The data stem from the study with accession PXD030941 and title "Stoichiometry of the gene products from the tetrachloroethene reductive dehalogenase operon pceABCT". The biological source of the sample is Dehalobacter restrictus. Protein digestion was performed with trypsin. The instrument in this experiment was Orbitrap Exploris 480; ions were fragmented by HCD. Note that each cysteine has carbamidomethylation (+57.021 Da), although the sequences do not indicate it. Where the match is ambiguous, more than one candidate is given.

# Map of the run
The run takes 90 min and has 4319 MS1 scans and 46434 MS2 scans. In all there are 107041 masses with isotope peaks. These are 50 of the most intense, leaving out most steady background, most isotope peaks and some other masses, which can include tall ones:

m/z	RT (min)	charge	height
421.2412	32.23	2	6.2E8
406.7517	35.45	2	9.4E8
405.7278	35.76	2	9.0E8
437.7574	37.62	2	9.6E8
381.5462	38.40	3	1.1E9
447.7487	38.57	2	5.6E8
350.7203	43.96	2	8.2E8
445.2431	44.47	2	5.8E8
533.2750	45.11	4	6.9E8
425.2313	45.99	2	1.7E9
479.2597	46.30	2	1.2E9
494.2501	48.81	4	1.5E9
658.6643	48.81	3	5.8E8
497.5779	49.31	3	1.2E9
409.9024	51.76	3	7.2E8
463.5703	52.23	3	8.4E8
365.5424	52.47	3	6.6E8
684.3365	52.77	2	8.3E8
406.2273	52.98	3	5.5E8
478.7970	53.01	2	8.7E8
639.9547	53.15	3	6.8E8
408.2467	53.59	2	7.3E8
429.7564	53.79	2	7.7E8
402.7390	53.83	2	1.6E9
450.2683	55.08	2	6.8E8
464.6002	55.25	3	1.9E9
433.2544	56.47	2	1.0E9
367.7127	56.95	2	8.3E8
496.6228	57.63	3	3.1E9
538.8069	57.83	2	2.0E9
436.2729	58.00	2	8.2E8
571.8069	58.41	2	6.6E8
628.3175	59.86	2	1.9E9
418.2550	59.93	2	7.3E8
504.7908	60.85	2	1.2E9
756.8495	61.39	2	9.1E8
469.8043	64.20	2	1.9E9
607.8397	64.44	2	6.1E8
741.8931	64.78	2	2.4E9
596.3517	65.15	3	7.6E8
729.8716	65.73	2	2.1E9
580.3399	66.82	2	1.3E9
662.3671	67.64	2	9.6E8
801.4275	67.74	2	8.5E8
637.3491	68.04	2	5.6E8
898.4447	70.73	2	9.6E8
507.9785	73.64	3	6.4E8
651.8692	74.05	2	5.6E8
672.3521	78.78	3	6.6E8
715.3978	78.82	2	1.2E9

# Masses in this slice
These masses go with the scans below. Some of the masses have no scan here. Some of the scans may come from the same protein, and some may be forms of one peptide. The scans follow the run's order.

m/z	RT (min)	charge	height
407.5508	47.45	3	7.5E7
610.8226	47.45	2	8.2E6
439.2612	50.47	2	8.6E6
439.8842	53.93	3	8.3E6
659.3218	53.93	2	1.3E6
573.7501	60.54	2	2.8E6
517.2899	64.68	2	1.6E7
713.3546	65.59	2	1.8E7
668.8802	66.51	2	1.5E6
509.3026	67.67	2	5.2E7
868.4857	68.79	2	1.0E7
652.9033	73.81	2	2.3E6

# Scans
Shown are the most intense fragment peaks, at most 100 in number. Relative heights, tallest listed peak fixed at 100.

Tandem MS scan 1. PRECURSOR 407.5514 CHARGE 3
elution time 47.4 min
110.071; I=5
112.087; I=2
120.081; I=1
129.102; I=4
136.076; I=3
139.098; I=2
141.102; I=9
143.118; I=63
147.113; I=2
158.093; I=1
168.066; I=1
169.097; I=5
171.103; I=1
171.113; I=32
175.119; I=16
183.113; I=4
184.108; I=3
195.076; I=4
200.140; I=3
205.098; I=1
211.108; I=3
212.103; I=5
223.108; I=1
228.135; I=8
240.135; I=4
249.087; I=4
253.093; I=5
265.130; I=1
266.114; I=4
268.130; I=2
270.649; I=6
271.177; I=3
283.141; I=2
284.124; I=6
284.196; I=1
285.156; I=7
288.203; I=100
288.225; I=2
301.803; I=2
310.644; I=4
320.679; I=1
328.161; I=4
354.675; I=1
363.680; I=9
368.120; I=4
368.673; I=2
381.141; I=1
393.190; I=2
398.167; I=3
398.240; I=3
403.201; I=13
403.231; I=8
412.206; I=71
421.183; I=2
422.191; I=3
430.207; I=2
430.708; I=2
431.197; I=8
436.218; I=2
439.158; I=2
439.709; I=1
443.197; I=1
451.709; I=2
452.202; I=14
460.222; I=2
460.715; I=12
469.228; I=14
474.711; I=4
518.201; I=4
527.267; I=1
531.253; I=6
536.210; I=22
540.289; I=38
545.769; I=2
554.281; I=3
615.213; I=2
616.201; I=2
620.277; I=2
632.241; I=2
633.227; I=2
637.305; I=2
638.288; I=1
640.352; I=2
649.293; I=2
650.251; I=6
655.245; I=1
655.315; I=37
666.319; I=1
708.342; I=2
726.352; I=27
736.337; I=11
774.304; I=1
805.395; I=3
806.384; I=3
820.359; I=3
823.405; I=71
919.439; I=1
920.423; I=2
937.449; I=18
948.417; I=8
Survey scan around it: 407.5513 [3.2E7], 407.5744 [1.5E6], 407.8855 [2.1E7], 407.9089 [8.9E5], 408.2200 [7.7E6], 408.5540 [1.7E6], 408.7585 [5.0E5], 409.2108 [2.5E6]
Annotation:
- 175.119: y1+
- 288.203: y2+
- 403.231: y3+
- 540.289: y4+
- 270.649: y4++
- 655.315: y5+
- 328.161: y5++
- 726.352: y6+
- 363.680: y6++
- 823.405: y7+
- 412.206: y7++
- 937.449: y8+
- 469.228: y8++
- 554.281: y10++
- 171.113: b2+
- 284.196: b3+
- 398.240: b4+
- 158.093: y1-NH3+
- 271.177: y2-NH3+
- 637.305: y5-H2O+
- 638.288: y5-NH3+
- 708.342: y6-H2O+
- 354.675: y6-H2O++
- 805.395: y7-H2O+
- 806.384: y7-NH3+
- 403.201: y7-H2O++
- 919.439: y8-H2O+
- 920.423: y8-NH3+
- 460.222: y8-H2O++
- 460.715: y8-NH3++
- 545.769: y10-NH3++
- 143.118: a2+
- 141.102: internal-PA-CO
- 169.097: internal-PA
- 184.108: internal-NP-CO
- 200.140: internal-IN-CO
- 212.103: internal-NP
- 228.135: internal-IN
- 253.093: internal-DH
- 283.141: internal-NPA
- 284.124: internal-PAD
- 285.156: internal-GIN
- 368.120: internal-DHD
- 398.167: internal-NPAD
- 421.183: internal-PADH
- 439.158: internal-ADHD
- 536.210: internal-PADHD
- 649.293: internal-PADHDI
- 110.071: imm H
- 112.087: imm R-NH3
Shortlist:
- LGINPADHDIR (99%)
From: Glycine--tRNA ligase alpha subunit (glyQ, A0A857DFT5)

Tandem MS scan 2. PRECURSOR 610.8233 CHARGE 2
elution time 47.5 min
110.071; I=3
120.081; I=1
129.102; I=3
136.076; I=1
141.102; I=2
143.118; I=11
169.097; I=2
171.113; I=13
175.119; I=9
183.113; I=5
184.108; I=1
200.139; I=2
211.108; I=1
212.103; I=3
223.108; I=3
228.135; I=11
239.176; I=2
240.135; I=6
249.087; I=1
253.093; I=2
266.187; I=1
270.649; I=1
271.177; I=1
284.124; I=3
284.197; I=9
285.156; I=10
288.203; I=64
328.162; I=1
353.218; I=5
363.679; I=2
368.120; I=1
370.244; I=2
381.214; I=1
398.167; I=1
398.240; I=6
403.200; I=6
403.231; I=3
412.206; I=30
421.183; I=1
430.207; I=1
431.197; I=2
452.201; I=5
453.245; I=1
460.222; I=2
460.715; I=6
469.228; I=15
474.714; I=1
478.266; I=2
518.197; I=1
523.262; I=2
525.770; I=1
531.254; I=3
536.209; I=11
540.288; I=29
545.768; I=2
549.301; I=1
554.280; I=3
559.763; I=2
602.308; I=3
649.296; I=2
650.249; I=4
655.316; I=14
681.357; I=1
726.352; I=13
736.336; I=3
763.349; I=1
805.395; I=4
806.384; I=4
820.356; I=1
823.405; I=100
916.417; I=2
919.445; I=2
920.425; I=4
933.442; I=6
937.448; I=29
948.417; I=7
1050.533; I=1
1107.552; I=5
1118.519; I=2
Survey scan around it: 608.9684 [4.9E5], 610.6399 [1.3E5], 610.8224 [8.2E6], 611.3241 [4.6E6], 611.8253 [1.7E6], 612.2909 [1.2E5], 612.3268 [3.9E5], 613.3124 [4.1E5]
Same neutral mass as scan 1, at another charge and at about the same time. Shared peaks include that scan's y5++, y6+, y6++, y7+, y7++, y8+, y8++ and y10++.
Annotation:
- 175.119: y1+
- 288.203: y2+
- 403.231: y3+
- 540.288: y4+
- 655.316: y5+
- 328.162: y5++
- 726.352: y6+
- 363.679: y6++
- 823.405: y7+
- 412.206: y7++
- 937.448: y8+
- 469.228: y8++
- 1050.533: y9+
- 525.770: y9++
- 1107.552: y10+
- 554.280: y10++
- 171.113: b2+
- 284.197: b3+
- 398.240: b4+
- 681.357: b7+
- 933.442: b9+
- 271.177: y2-NH3+
- 523.262: y4-NH3+
- 805.395: y7-H2O+
- 806.384: y7-NH3+
- 403.200: y7-H2O++
- 919.445: y8-H2O+
- 920.425: y8-NH3+
- 460.222: y8-H2O++
- 460.715: y8-NH3++
- 545.768: y10-NH3++
- 266.187: b3-H2O+
- 381.214: b4-NH3+
- 478.266: b5-NH3+
- 549.301: b6-NH3+
- 916.417: b9-NH3+
- 143.118: a2+
- 370.244: a4+
- 602.308: parent-NH3++
- 141.102: internal-PA-CO
- 169.097: internal-PA
- 184.108: internal-NP-CO
- 200.139: internal-IN-CO
- 212.103: internal-NP
- 228.135: internal-IN
- 253.093: internal-DH
- 284.124: internal-PAD
- 285.156: internal-GIN
- 368.120: internal-DHD
- 398.167: internal-NPAD
- 421.183: internal-PADH
- 536.209: internal-PADHD
- 649.296: internal-PADHDI
- 110.071: imm H
Shortlist:
- LGINPADHDIR (99%)
From: Glycine--tRNA ligase alpha subunit (glyQ, A0A857DFT5)

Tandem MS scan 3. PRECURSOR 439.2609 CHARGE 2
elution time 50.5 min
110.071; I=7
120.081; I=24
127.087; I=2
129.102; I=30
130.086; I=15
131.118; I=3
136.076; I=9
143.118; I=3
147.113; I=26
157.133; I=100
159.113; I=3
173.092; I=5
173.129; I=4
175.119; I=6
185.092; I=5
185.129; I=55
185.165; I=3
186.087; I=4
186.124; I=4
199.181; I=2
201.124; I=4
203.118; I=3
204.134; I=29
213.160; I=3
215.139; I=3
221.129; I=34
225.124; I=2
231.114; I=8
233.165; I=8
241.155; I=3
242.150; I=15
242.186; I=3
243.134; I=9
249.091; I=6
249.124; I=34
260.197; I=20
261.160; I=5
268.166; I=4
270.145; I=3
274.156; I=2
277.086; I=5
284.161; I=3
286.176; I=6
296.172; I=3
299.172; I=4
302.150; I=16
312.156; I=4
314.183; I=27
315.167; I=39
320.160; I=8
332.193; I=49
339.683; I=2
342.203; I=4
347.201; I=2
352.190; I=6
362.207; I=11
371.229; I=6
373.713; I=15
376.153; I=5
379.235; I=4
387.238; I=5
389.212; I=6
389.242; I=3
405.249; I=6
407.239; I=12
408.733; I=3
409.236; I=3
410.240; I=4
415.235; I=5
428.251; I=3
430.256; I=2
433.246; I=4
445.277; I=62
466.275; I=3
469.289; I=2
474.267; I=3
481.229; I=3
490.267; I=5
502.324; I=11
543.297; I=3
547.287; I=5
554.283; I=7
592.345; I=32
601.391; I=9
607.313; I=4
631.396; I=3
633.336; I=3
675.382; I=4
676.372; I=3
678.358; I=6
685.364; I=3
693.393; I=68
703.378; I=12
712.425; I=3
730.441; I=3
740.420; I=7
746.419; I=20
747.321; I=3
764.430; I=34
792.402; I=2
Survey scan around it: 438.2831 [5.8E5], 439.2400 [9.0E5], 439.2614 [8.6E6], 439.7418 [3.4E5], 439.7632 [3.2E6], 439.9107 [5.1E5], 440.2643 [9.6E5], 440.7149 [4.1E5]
Annotation:
- 147.113: y1+
- 204.134: y2+
- 332.193: y3+
- 445.277: y4+
- 592.345: y5+
- 693.393: y6+
- 347.201: y6++
- 764.430: y7+
- 185.129: b2+
- 286.176: b3+
- 433.246: b4+
- 129.102: y1-H2O+
- 130.086: y1-NH3+
- 186.124: y2-H2O+
- 314.183: y3-H2O+
- 315.167: y3-NH3+
- 428.251: y4-NH3+
- 675.382: y6-H2O+
- 676.372: y6-NH3+
- 746.419: y7-H2O+
- 373.713: y7-H2O++
- 268.166: b3-H2O+
- 415.235: b4-H2O+
- 157.133: a2+
- 405.249: a4+
- 430.256: parent-H2O++
- 173.092: internal-AT
- 186.087: internal-QG
- 221.129: internal-TF-CO
- 231.114: internal-TF-H2O
- 233.165: internal-FI-CO
- 242.150: internal-IQ
- 249.124: internal-TF
- 261.160: internal-FI
- 299.172: internal-IQG
- 302.150: internal-ATF-H2O
- 320.160: internal-ATF
- 362.207: internal-TFI
- 490.267: internal-TFIQ
- 120.081: imm F
Shortlist:
- LATFIQGK (99%)
From: Glycine--tRNA ligase alpha subunit (glyQ, A0A857DFT5)
Another precursor seems to contribute: M(ox)EVLELK (2+), giving y2+ 260.197, b2+ 277.086, b3+ 376.153, y3+ 389.242, y4+ 502.324, y5+ 601.391

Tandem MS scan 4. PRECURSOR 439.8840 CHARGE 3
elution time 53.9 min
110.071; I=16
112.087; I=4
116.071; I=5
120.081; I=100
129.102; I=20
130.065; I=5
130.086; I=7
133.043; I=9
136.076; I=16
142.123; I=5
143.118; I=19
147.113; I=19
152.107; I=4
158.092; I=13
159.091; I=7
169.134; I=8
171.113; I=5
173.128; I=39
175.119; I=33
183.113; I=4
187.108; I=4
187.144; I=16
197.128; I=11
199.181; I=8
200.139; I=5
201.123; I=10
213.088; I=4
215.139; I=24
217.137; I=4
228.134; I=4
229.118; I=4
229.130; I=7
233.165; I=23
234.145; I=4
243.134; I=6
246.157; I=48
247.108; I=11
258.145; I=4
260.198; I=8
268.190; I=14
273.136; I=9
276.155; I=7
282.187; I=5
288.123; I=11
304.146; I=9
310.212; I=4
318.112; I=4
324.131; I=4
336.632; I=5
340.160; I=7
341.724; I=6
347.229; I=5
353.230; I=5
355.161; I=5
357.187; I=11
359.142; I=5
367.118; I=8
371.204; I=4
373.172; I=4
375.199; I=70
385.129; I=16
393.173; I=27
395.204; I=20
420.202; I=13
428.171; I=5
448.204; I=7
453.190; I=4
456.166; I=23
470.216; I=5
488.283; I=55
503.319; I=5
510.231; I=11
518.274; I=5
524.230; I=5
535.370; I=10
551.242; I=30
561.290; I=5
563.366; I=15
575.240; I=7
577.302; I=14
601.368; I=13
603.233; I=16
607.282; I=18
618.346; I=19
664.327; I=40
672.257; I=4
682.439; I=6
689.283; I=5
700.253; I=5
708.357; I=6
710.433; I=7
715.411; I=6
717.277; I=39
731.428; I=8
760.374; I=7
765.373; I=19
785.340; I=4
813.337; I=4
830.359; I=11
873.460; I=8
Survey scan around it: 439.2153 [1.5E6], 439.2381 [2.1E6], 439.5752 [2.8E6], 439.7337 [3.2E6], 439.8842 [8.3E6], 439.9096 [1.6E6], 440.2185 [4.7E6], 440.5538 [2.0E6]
Annotation:
- 175.119: y1+
- 246.157: y2+
- 375.199: y3+
- 488.283: y4+
- 601.368: y5+
- 715.411: y6+
- 385.129: b3+
- 456.166: b4+
- 603.233: b5+
- 717.277: b6+
- 359.142: b6++
- 830.359: b7+
- 158.092: y1-NH3+
- 229.130: y2-NH3+
- 357.187: y3-H2O+
- 367.118: b3-H2O+
- 700.253: b6-NH3+
- 813.337: b7-NH3+
- 133.043: a1+
- 428.171: a4+
- 575.240: a5+
- 689.283: a6+
- 200.139: internal-NL-CO
- 215.139: internal-LE-CO
- 228.134: internal-NL
- 243.134: internal-LE
- 470.216: internal-HAFN
- 110.071: imm H
- 112.087: imm R-NH3
- 120.081: imm F
Shortlist:
- CSHAFNLLEAR (99%)
From: Glycine--tRNA ligase alpha subunit (glyQ, A0A857DFT5)

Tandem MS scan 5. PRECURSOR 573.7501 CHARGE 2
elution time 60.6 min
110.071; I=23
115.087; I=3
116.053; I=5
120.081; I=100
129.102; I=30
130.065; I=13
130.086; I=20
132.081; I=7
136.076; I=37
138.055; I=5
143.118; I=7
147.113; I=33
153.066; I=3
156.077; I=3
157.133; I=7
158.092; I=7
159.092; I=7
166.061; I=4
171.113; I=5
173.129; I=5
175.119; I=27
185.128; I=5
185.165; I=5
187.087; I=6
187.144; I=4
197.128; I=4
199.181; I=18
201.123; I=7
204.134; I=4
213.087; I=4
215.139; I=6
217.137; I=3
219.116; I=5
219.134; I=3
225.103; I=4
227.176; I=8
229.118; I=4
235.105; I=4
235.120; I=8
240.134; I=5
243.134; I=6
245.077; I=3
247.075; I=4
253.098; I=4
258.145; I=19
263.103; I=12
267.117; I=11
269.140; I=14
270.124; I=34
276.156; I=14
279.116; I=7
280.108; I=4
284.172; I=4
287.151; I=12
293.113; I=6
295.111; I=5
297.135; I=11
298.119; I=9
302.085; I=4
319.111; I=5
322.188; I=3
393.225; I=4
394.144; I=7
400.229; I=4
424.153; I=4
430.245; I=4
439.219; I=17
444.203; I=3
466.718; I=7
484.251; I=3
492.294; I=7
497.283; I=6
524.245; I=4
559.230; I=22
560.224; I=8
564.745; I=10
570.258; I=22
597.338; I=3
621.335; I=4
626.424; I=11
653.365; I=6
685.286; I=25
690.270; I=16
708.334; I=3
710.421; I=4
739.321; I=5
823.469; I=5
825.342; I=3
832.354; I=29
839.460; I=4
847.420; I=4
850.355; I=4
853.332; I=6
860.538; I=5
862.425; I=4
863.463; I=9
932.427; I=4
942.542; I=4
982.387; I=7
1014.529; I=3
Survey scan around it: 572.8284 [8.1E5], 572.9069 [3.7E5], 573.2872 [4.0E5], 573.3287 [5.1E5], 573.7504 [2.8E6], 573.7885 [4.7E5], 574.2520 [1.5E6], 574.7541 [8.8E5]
Annotation:
- 147.113: y1+
- 276.156: y2+
- 439.219: y3+
- 570.258: y4+
- 685.286: y5+
- 832.354: y6+
- 129.102: y1-H2O+
- 130.086: y1-NH3+
- 258.145: y2-H2O+
- 297.135: b2-H2O+
- 298.119: b2-NH3+
- 444.203: b3-H2O+
- 559.230: b4-H2O+
- 690.270: b5-H2O+
- 853.332: b6-H2O+
- 287.151: a2+
- 564.745: parent-H2O++
- 235.105: internal-FD-CO
- 247.075: internal-DM
- 263.103: internal-FD
- 267.117: internal-MY-CO
- 293.113: internal-YE
- 295.111: internal-MY
- 394.144: internal-FDM
- 424.153: internal-MYE
- 120.081: imm F
- 136.076: imm Y
- 159.092: imm W
Shortlist:
- QWFDMYEK (98%)
From: Glycine--tRNA ligase alpha subunit (glyQ, A0A857DFT5)

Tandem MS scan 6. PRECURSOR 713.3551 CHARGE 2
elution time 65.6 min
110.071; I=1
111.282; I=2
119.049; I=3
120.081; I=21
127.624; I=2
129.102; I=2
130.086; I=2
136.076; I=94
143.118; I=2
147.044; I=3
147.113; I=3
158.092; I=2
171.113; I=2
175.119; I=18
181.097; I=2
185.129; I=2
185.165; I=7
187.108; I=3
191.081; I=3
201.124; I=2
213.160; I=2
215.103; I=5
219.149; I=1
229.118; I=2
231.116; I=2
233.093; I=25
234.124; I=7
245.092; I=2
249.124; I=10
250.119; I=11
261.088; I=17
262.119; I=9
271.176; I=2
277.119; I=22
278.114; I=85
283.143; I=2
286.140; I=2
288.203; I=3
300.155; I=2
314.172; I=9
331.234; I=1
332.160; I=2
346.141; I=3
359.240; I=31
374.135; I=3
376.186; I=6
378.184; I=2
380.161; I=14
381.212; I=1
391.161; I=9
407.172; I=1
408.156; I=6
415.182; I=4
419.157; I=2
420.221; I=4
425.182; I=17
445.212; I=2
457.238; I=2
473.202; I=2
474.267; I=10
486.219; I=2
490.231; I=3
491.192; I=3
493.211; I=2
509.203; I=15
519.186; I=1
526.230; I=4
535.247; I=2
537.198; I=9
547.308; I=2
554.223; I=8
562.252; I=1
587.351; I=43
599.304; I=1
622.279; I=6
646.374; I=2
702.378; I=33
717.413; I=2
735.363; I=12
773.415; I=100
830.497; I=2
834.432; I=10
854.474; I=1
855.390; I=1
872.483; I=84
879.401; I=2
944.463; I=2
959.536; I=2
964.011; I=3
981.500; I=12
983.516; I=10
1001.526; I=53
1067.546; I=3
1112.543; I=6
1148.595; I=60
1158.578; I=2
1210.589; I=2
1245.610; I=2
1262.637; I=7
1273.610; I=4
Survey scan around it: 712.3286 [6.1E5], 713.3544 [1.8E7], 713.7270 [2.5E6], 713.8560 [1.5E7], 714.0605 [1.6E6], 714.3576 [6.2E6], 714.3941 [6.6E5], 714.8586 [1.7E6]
Annotation:
- 175.119: y1+
- 288.203: y2+
- 359.240: y3+
- 474.267: y4+
- 587.351: y5+
- 702.378: y6+
- 773.415: y7+
- 872.483: y8+
- 1001.526: y9+
- 1148.595: y10+
- 1262.637: y11+
- 278.114: b2+
- 425.182: b3+
- 554.223: b4+
- 158.092: y1-NH3+
- 271.176: y2-NH3+
- 457.238: y4-NH3+
- 854.474: y8-H2O+
- 983.516: y9-H2O+
- 1245.610: y11-NH3+
- 261.088: b2-NH3+
- 407.172: b3-H2O+
- 408.156: b3-NH3+
- 537.198: b4-NH3+
- 250.119: a2+
- 526.230: a4+
- 143.118: internal-VA-CO
- 171.113: internal-VA
- 185.129: internal-AL
- 201.124: internal-EV-CO
- 229.118: internal-EV
- 234.124: internal-NF-CO
- 249.124: internal-FE-CO
- 262.119: internal-NF
- 277.119: internal-FE
- 286.140: internal-VAD
- 300.155: internal-EVA
- 376.186: internal-FEV
- 391.161: internal-NFE
- 415.182: internal-EVAD
- 490.231: internal-NFEV
- 120.081: imm F
- 136.076: imm Y
Shortlist:
- YNFEVADIDALR (99%)
From: Glycine--tRNA ligase alpha subunit (glyQ, A0A857DFT5)
Another precursor seems to contribute: VLGPARDETQIELAVTDAIK (3+), giving y1+ 147.113, b2+ 213.160, y3+ 331.234, y5+ 547.308, y6+ 646.374, y7+ 717.413, y8+ 830.497, y9+ 959.536, b10+ 1067.546

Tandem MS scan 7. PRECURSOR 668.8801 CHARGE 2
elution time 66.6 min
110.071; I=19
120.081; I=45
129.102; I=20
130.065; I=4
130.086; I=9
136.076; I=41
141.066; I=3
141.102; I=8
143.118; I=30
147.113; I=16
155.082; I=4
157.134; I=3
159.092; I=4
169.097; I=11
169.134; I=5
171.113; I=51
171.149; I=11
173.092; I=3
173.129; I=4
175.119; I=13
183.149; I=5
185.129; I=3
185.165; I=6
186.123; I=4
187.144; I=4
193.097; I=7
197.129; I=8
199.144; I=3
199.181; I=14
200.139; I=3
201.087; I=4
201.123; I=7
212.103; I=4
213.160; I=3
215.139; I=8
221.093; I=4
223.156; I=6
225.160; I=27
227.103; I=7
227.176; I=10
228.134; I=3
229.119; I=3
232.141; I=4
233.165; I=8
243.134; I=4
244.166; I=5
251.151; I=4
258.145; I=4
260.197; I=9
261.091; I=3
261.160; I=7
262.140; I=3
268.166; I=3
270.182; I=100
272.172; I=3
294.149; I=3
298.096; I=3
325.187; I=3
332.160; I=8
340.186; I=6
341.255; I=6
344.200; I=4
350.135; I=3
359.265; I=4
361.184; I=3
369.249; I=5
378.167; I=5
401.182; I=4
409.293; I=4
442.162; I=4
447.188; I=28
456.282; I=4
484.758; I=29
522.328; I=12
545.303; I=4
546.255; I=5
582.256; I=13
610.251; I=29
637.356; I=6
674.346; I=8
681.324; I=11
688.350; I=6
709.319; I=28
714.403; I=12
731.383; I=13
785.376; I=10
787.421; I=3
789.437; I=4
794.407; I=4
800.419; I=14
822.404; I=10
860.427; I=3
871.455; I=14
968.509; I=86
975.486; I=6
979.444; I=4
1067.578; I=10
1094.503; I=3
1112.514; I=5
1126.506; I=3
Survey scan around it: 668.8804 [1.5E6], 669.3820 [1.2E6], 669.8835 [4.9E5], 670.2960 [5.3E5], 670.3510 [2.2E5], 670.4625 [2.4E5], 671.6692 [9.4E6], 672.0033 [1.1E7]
Annotation:
- 147.113: y1+
- 260.197: y2+
- 359.265: y3+
- 522.328: y4+
- 637.356: y5+
- 800.419: y6+
- 871.455: y7+
- 968.509: y8+
- 484.758: y8++
- 1067.578: y9+
- 171.113: b2+
- 270.182: b3+
- 369.249: b4+
- 129.102: y1-H2O+
- 130.086: y1-NH3+
- 341.255: y3-H2O+
- 143.118: a2+
- 141.102: internal-PA-CO
- 169.097: internal-PA
- 169.134: internal-VP-CO
- 171.149: internal-VV-CO
- 185.165: internal-LV-CO
- 197.129: internal-VP
- 199.144: internal-VV
- 213.160: internal-LV
- 268.166: internal-VPA
- 332.160: internal-PAY
- 350.135: internal-AYD
- 378.167: internal-DYV
- 442.162: internal-YDY
- 447.188: internal-PAYD
- 610.251: internal-PAYDY
- 709.319: internal-PAYDYV
- 136.076: imm Y
Shortlist:
- GLVVPAYDYVLK (99%)
From: Glycine--tRNA ligase alpha subunit (glyQ, A0A857DFT5)

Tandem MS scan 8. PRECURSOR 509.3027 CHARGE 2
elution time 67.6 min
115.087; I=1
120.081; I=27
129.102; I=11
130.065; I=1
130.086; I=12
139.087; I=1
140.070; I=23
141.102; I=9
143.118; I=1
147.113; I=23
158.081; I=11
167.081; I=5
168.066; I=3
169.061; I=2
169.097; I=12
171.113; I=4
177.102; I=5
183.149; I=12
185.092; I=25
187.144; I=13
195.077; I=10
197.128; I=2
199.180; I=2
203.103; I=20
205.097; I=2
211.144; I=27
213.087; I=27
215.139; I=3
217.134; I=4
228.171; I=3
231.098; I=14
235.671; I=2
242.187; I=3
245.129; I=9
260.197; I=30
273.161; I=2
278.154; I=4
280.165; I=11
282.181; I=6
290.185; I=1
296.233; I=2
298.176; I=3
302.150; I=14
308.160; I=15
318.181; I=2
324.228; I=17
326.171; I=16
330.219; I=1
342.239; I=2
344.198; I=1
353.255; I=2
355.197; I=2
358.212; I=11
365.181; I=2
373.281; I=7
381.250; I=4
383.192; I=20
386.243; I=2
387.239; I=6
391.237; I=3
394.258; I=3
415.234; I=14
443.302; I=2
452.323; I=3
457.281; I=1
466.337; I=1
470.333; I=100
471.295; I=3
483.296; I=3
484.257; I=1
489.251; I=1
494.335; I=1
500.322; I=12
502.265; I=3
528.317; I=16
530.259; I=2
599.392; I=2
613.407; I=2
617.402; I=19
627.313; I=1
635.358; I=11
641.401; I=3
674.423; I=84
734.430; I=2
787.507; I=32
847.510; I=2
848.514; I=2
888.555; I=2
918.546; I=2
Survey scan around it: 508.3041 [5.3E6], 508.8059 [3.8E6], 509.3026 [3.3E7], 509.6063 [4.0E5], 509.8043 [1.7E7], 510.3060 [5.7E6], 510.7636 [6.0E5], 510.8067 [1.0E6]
Annotation:
- 147.113: y1+
- 260.197: y2+
- 373.281: y3+
- 470.333: y4+
- 235.671: y4++
- 617.402: y5+
- 674.423: y6+
- 787.507: y7+
- 394.258: y7++
- 888.555: y8+
- 231.098: b2+
- 129.102: y1-H2O+
- 130.086: y1-NH3+
- 242.187: y2-H2O+
- 452.323: y4-H2O+
- 213.087: b2-H2O+
- 326.171: b3-H2O+
- 383.192: b4-H2O+
- 530.259: b5-H2O+
- 627.313: b6-H2O+
- 203.103: a2+
- 143.118: internal-LG-CO
- 171.113: internal-LG
- 177.102: internal-GF-CO
- 183.149: internal-PL-CO
- 187.144: internal-TL-CO
- 197.128: internal-TL-H2O
- 205.097: internal-GF
- 211.144: internal-PL
- 215.139: internal-TL
- 217.134: internal-FP-CO
- 245.129: internal-FP
- 302.150: internal-GFP
- 318.181: internal-LGF
- 324.228: internal-PLL
- 358.212: internal-FPL
- 415.234: internal-LGFP
- 471.295: internal-FPLL
- 120.081: imm F
Shortlist:
- ETLGFPLLK (99%)
From: Glycine--tRNA ligase alpha subunit (glyQ, A0A857DFT5)

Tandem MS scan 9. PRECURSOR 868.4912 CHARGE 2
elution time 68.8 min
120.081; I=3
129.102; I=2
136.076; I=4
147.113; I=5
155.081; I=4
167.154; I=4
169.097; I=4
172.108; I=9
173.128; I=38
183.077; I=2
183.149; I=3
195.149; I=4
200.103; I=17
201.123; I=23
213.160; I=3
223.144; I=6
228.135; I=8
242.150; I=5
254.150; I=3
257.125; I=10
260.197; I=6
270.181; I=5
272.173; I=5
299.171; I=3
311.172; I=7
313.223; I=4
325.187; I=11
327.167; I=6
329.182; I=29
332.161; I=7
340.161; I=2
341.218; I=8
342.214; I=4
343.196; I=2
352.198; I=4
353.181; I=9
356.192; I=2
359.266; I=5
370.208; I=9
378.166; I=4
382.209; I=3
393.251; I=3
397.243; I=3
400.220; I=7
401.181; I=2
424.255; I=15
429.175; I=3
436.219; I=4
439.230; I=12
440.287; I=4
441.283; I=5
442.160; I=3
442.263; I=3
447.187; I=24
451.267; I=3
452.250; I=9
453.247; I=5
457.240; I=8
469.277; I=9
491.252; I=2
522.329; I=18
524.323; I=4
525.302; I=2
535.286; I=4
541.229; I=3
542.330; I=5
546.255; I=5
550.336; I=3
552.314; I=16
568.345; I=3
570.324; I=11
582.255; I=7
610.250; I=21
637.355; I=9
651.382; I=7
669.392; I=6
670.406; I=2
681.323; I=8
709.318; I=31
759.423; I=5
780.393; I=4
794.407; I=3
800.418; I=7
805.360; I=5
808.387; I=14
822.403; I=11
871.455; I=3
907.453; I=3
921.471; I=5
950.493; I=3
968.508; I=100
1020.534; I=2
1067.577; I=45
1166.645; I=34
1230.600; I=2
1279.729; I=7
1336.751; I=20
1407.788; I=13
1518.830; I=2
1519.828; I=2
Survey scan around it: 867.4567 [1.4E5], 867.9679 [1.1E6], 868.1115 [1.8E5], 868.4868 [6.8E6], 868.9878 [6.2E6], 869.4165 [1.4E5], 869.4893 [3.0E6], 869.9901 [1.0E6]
Against scan 7, this peptide measures about 399.22 Da heavier. Recurring here: scan 7's y2+, y3+, y4+, y5+, y6+, y7+, y8+ and y9+. Moved by the same mass: that scan's b2+ to 570.324 (b6+ here), b3+ to 669.392 (b7+ here).
Annotation:
- 147.113: y1+
- 260.197: y2+
- 359.266: y3+
- 522.329: y4+
- 637.355: y5+
- 800.418: y6+
- 871.455: y7+
- 968.508: y8+
- 1067.577: y9+
- 1166.645: y10+
- 1279.729: y11+
- 1336.751: y12+
- 1407.788: y13+
- 201.123: b2+
- 329.182: b3+
- 400.220: b4+
- 457.240: b5+
- 570.324: b6+
- 669.392: b7+
- 129.102: y1-H2O+
- 950.493: y8-H2O+
- 1518.830: y14-NH3+
- 759.423: y14-H2O++
- 311.172: b3-H2O+
- 382.209: b4-H2O+
- 439.230: b5-H2O+
- 552.314: b6-H2O+
- 651.382: b7-H2O+
- 173.128: a2+
- 542.330: a6+
- 169.097: internal-PA
- 172.108: internal-QA-CO
- 200.103: internal-QA
- 213.160: internal-LV
- 228.135: internal-VQ
- 242.150: internal-AGL
- 257.125: internal-QAG
- 270.181: internal-GLV
- 299.171: internal-VQA
- 332.161: internal-PAY
- 341.218: internal-AGLV
- 356.192: internal-VQAG
- 370.208: internal-QAGL
- 378.166: internal-DYV
- 442.160: internal-YDY
- 447.187: internal-PAYD
- 491.252: internal-DYVL
- 541.229: internal-YDYV
- 610.250: internal-PAYDY
- 709.318: internal-PAYDYV
- 136.076: imm Y
- 1519.828: y14-NH3+ M+1
Shortlist:
- TVQAGLVVPAYDYVLK (90%)
From: Glycine--tRNA ligase alpha subunit (glyQ, A0A857DFT5)

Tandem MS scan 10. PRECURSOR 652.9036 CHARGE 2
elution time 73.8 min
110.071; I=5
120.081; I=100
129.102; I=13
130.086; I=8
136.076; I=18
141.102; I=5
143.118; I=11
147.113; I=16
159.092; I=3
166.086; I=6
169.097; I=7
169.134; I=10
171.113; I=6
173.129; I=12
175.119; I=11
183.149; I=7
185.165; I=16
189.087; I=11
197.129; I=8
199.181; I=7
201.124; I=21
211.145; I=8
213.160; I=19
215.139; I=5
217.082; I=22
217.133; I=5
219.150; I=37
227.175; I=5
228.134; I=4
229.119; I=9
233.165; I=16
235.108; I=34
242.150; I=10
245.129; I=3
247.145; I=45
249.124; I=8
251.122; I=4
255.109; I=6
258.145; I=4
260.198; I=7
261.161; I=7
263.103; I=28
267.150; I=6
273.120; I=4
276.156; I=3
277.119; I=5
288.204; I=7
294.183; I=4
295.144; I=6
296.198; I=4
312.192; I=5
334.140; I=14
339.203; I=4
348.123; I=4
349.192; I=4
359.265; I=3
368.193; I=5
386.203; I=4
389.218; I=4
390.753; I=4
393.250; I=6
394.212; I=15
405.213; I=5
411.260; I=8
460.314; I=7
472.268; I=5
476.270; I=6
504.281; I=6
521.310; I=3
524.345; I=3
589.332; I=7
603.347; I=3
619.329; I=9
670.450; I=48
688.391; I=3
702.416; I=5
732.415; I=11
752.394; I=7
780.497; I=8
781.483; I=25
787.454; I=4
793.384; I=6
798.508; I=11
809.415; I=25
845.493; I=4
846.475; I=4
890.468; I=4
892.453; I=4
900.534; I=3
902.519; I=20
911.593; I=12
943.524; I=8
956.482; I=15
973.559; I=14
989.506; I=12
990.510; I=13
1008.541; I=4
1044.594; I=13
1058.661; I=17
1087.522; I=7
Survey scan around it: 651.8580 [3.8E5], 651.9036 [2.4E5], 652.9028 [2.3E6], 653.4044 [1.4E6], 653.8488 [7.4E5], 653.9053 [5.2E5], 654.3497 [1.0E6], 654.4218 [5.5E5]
Annotation:
- 147.113: y1+
- 260.198: y2+
- 359.265: y3+
- 460.314: y4+
- 670.450: y6+
- 798.508: y7+
- 911.593: y8+
- 1058.661: y9+
- 247.145: b2+
- 394.212: b3+
- 732.415: b6+
- 845.493: b7+
- 129.102: y1-H2O+
- 130.086: y1-NH3+
- 780.497: y7-H2O+
- 781.483: y7-NH3+
- 390.753: y7-H2O++
- 219.150: a2+
- 294.183: internal-PLT-H2O
- 312.192: internal-PLT
- 339.203: internal-IQP
- 389.218: internal-FIQ
- 411.260: internal-PLTV
- 524.345: internal-PLTVL
- 120.081: imm F
Shortlist:
- VFFIQPLTVLK (99%)
From: Probable dual-specificity RNA methyltransferase RlmN (rlmN, A0A857DI04)

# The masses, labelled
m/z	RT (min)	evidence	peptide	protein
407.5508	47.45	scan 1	LGINPADHDIR	glyQ
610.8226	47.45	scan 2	LGINPADHDIR	glyQ
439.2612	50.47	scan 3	LATFIQGK	glyQ
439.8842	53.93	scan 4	CSHAFNLLEAR	glyQ
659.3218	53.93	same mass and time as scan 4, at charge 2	CSHAFNLLEAR	glyQ
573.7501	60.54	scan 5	QWFDMYEK	glyQ
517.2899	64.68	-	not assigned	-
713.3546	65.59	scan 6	YNFEVADIDALR	glyQ
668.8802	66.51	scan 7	GLVVPAYDYVLK	glyQ
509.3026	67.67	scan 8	ETLGFPLLK	glyQ
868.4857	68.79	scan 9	TVQAGLVVPAYDYVLK	glyQ
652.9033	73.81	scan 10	VFFIQPLTVLK	rlmN

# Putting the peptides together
- Scans 1, 2, 3, 4, 5, 6, 7, 8 and 9: 8 peptides of Glycine--tRNA ligase alpha subunit (glyQ, A0A857DFT5). These scans cover residues 99-109, 164-171, 199-218, 223-249 and 280-288 of its 292 residues.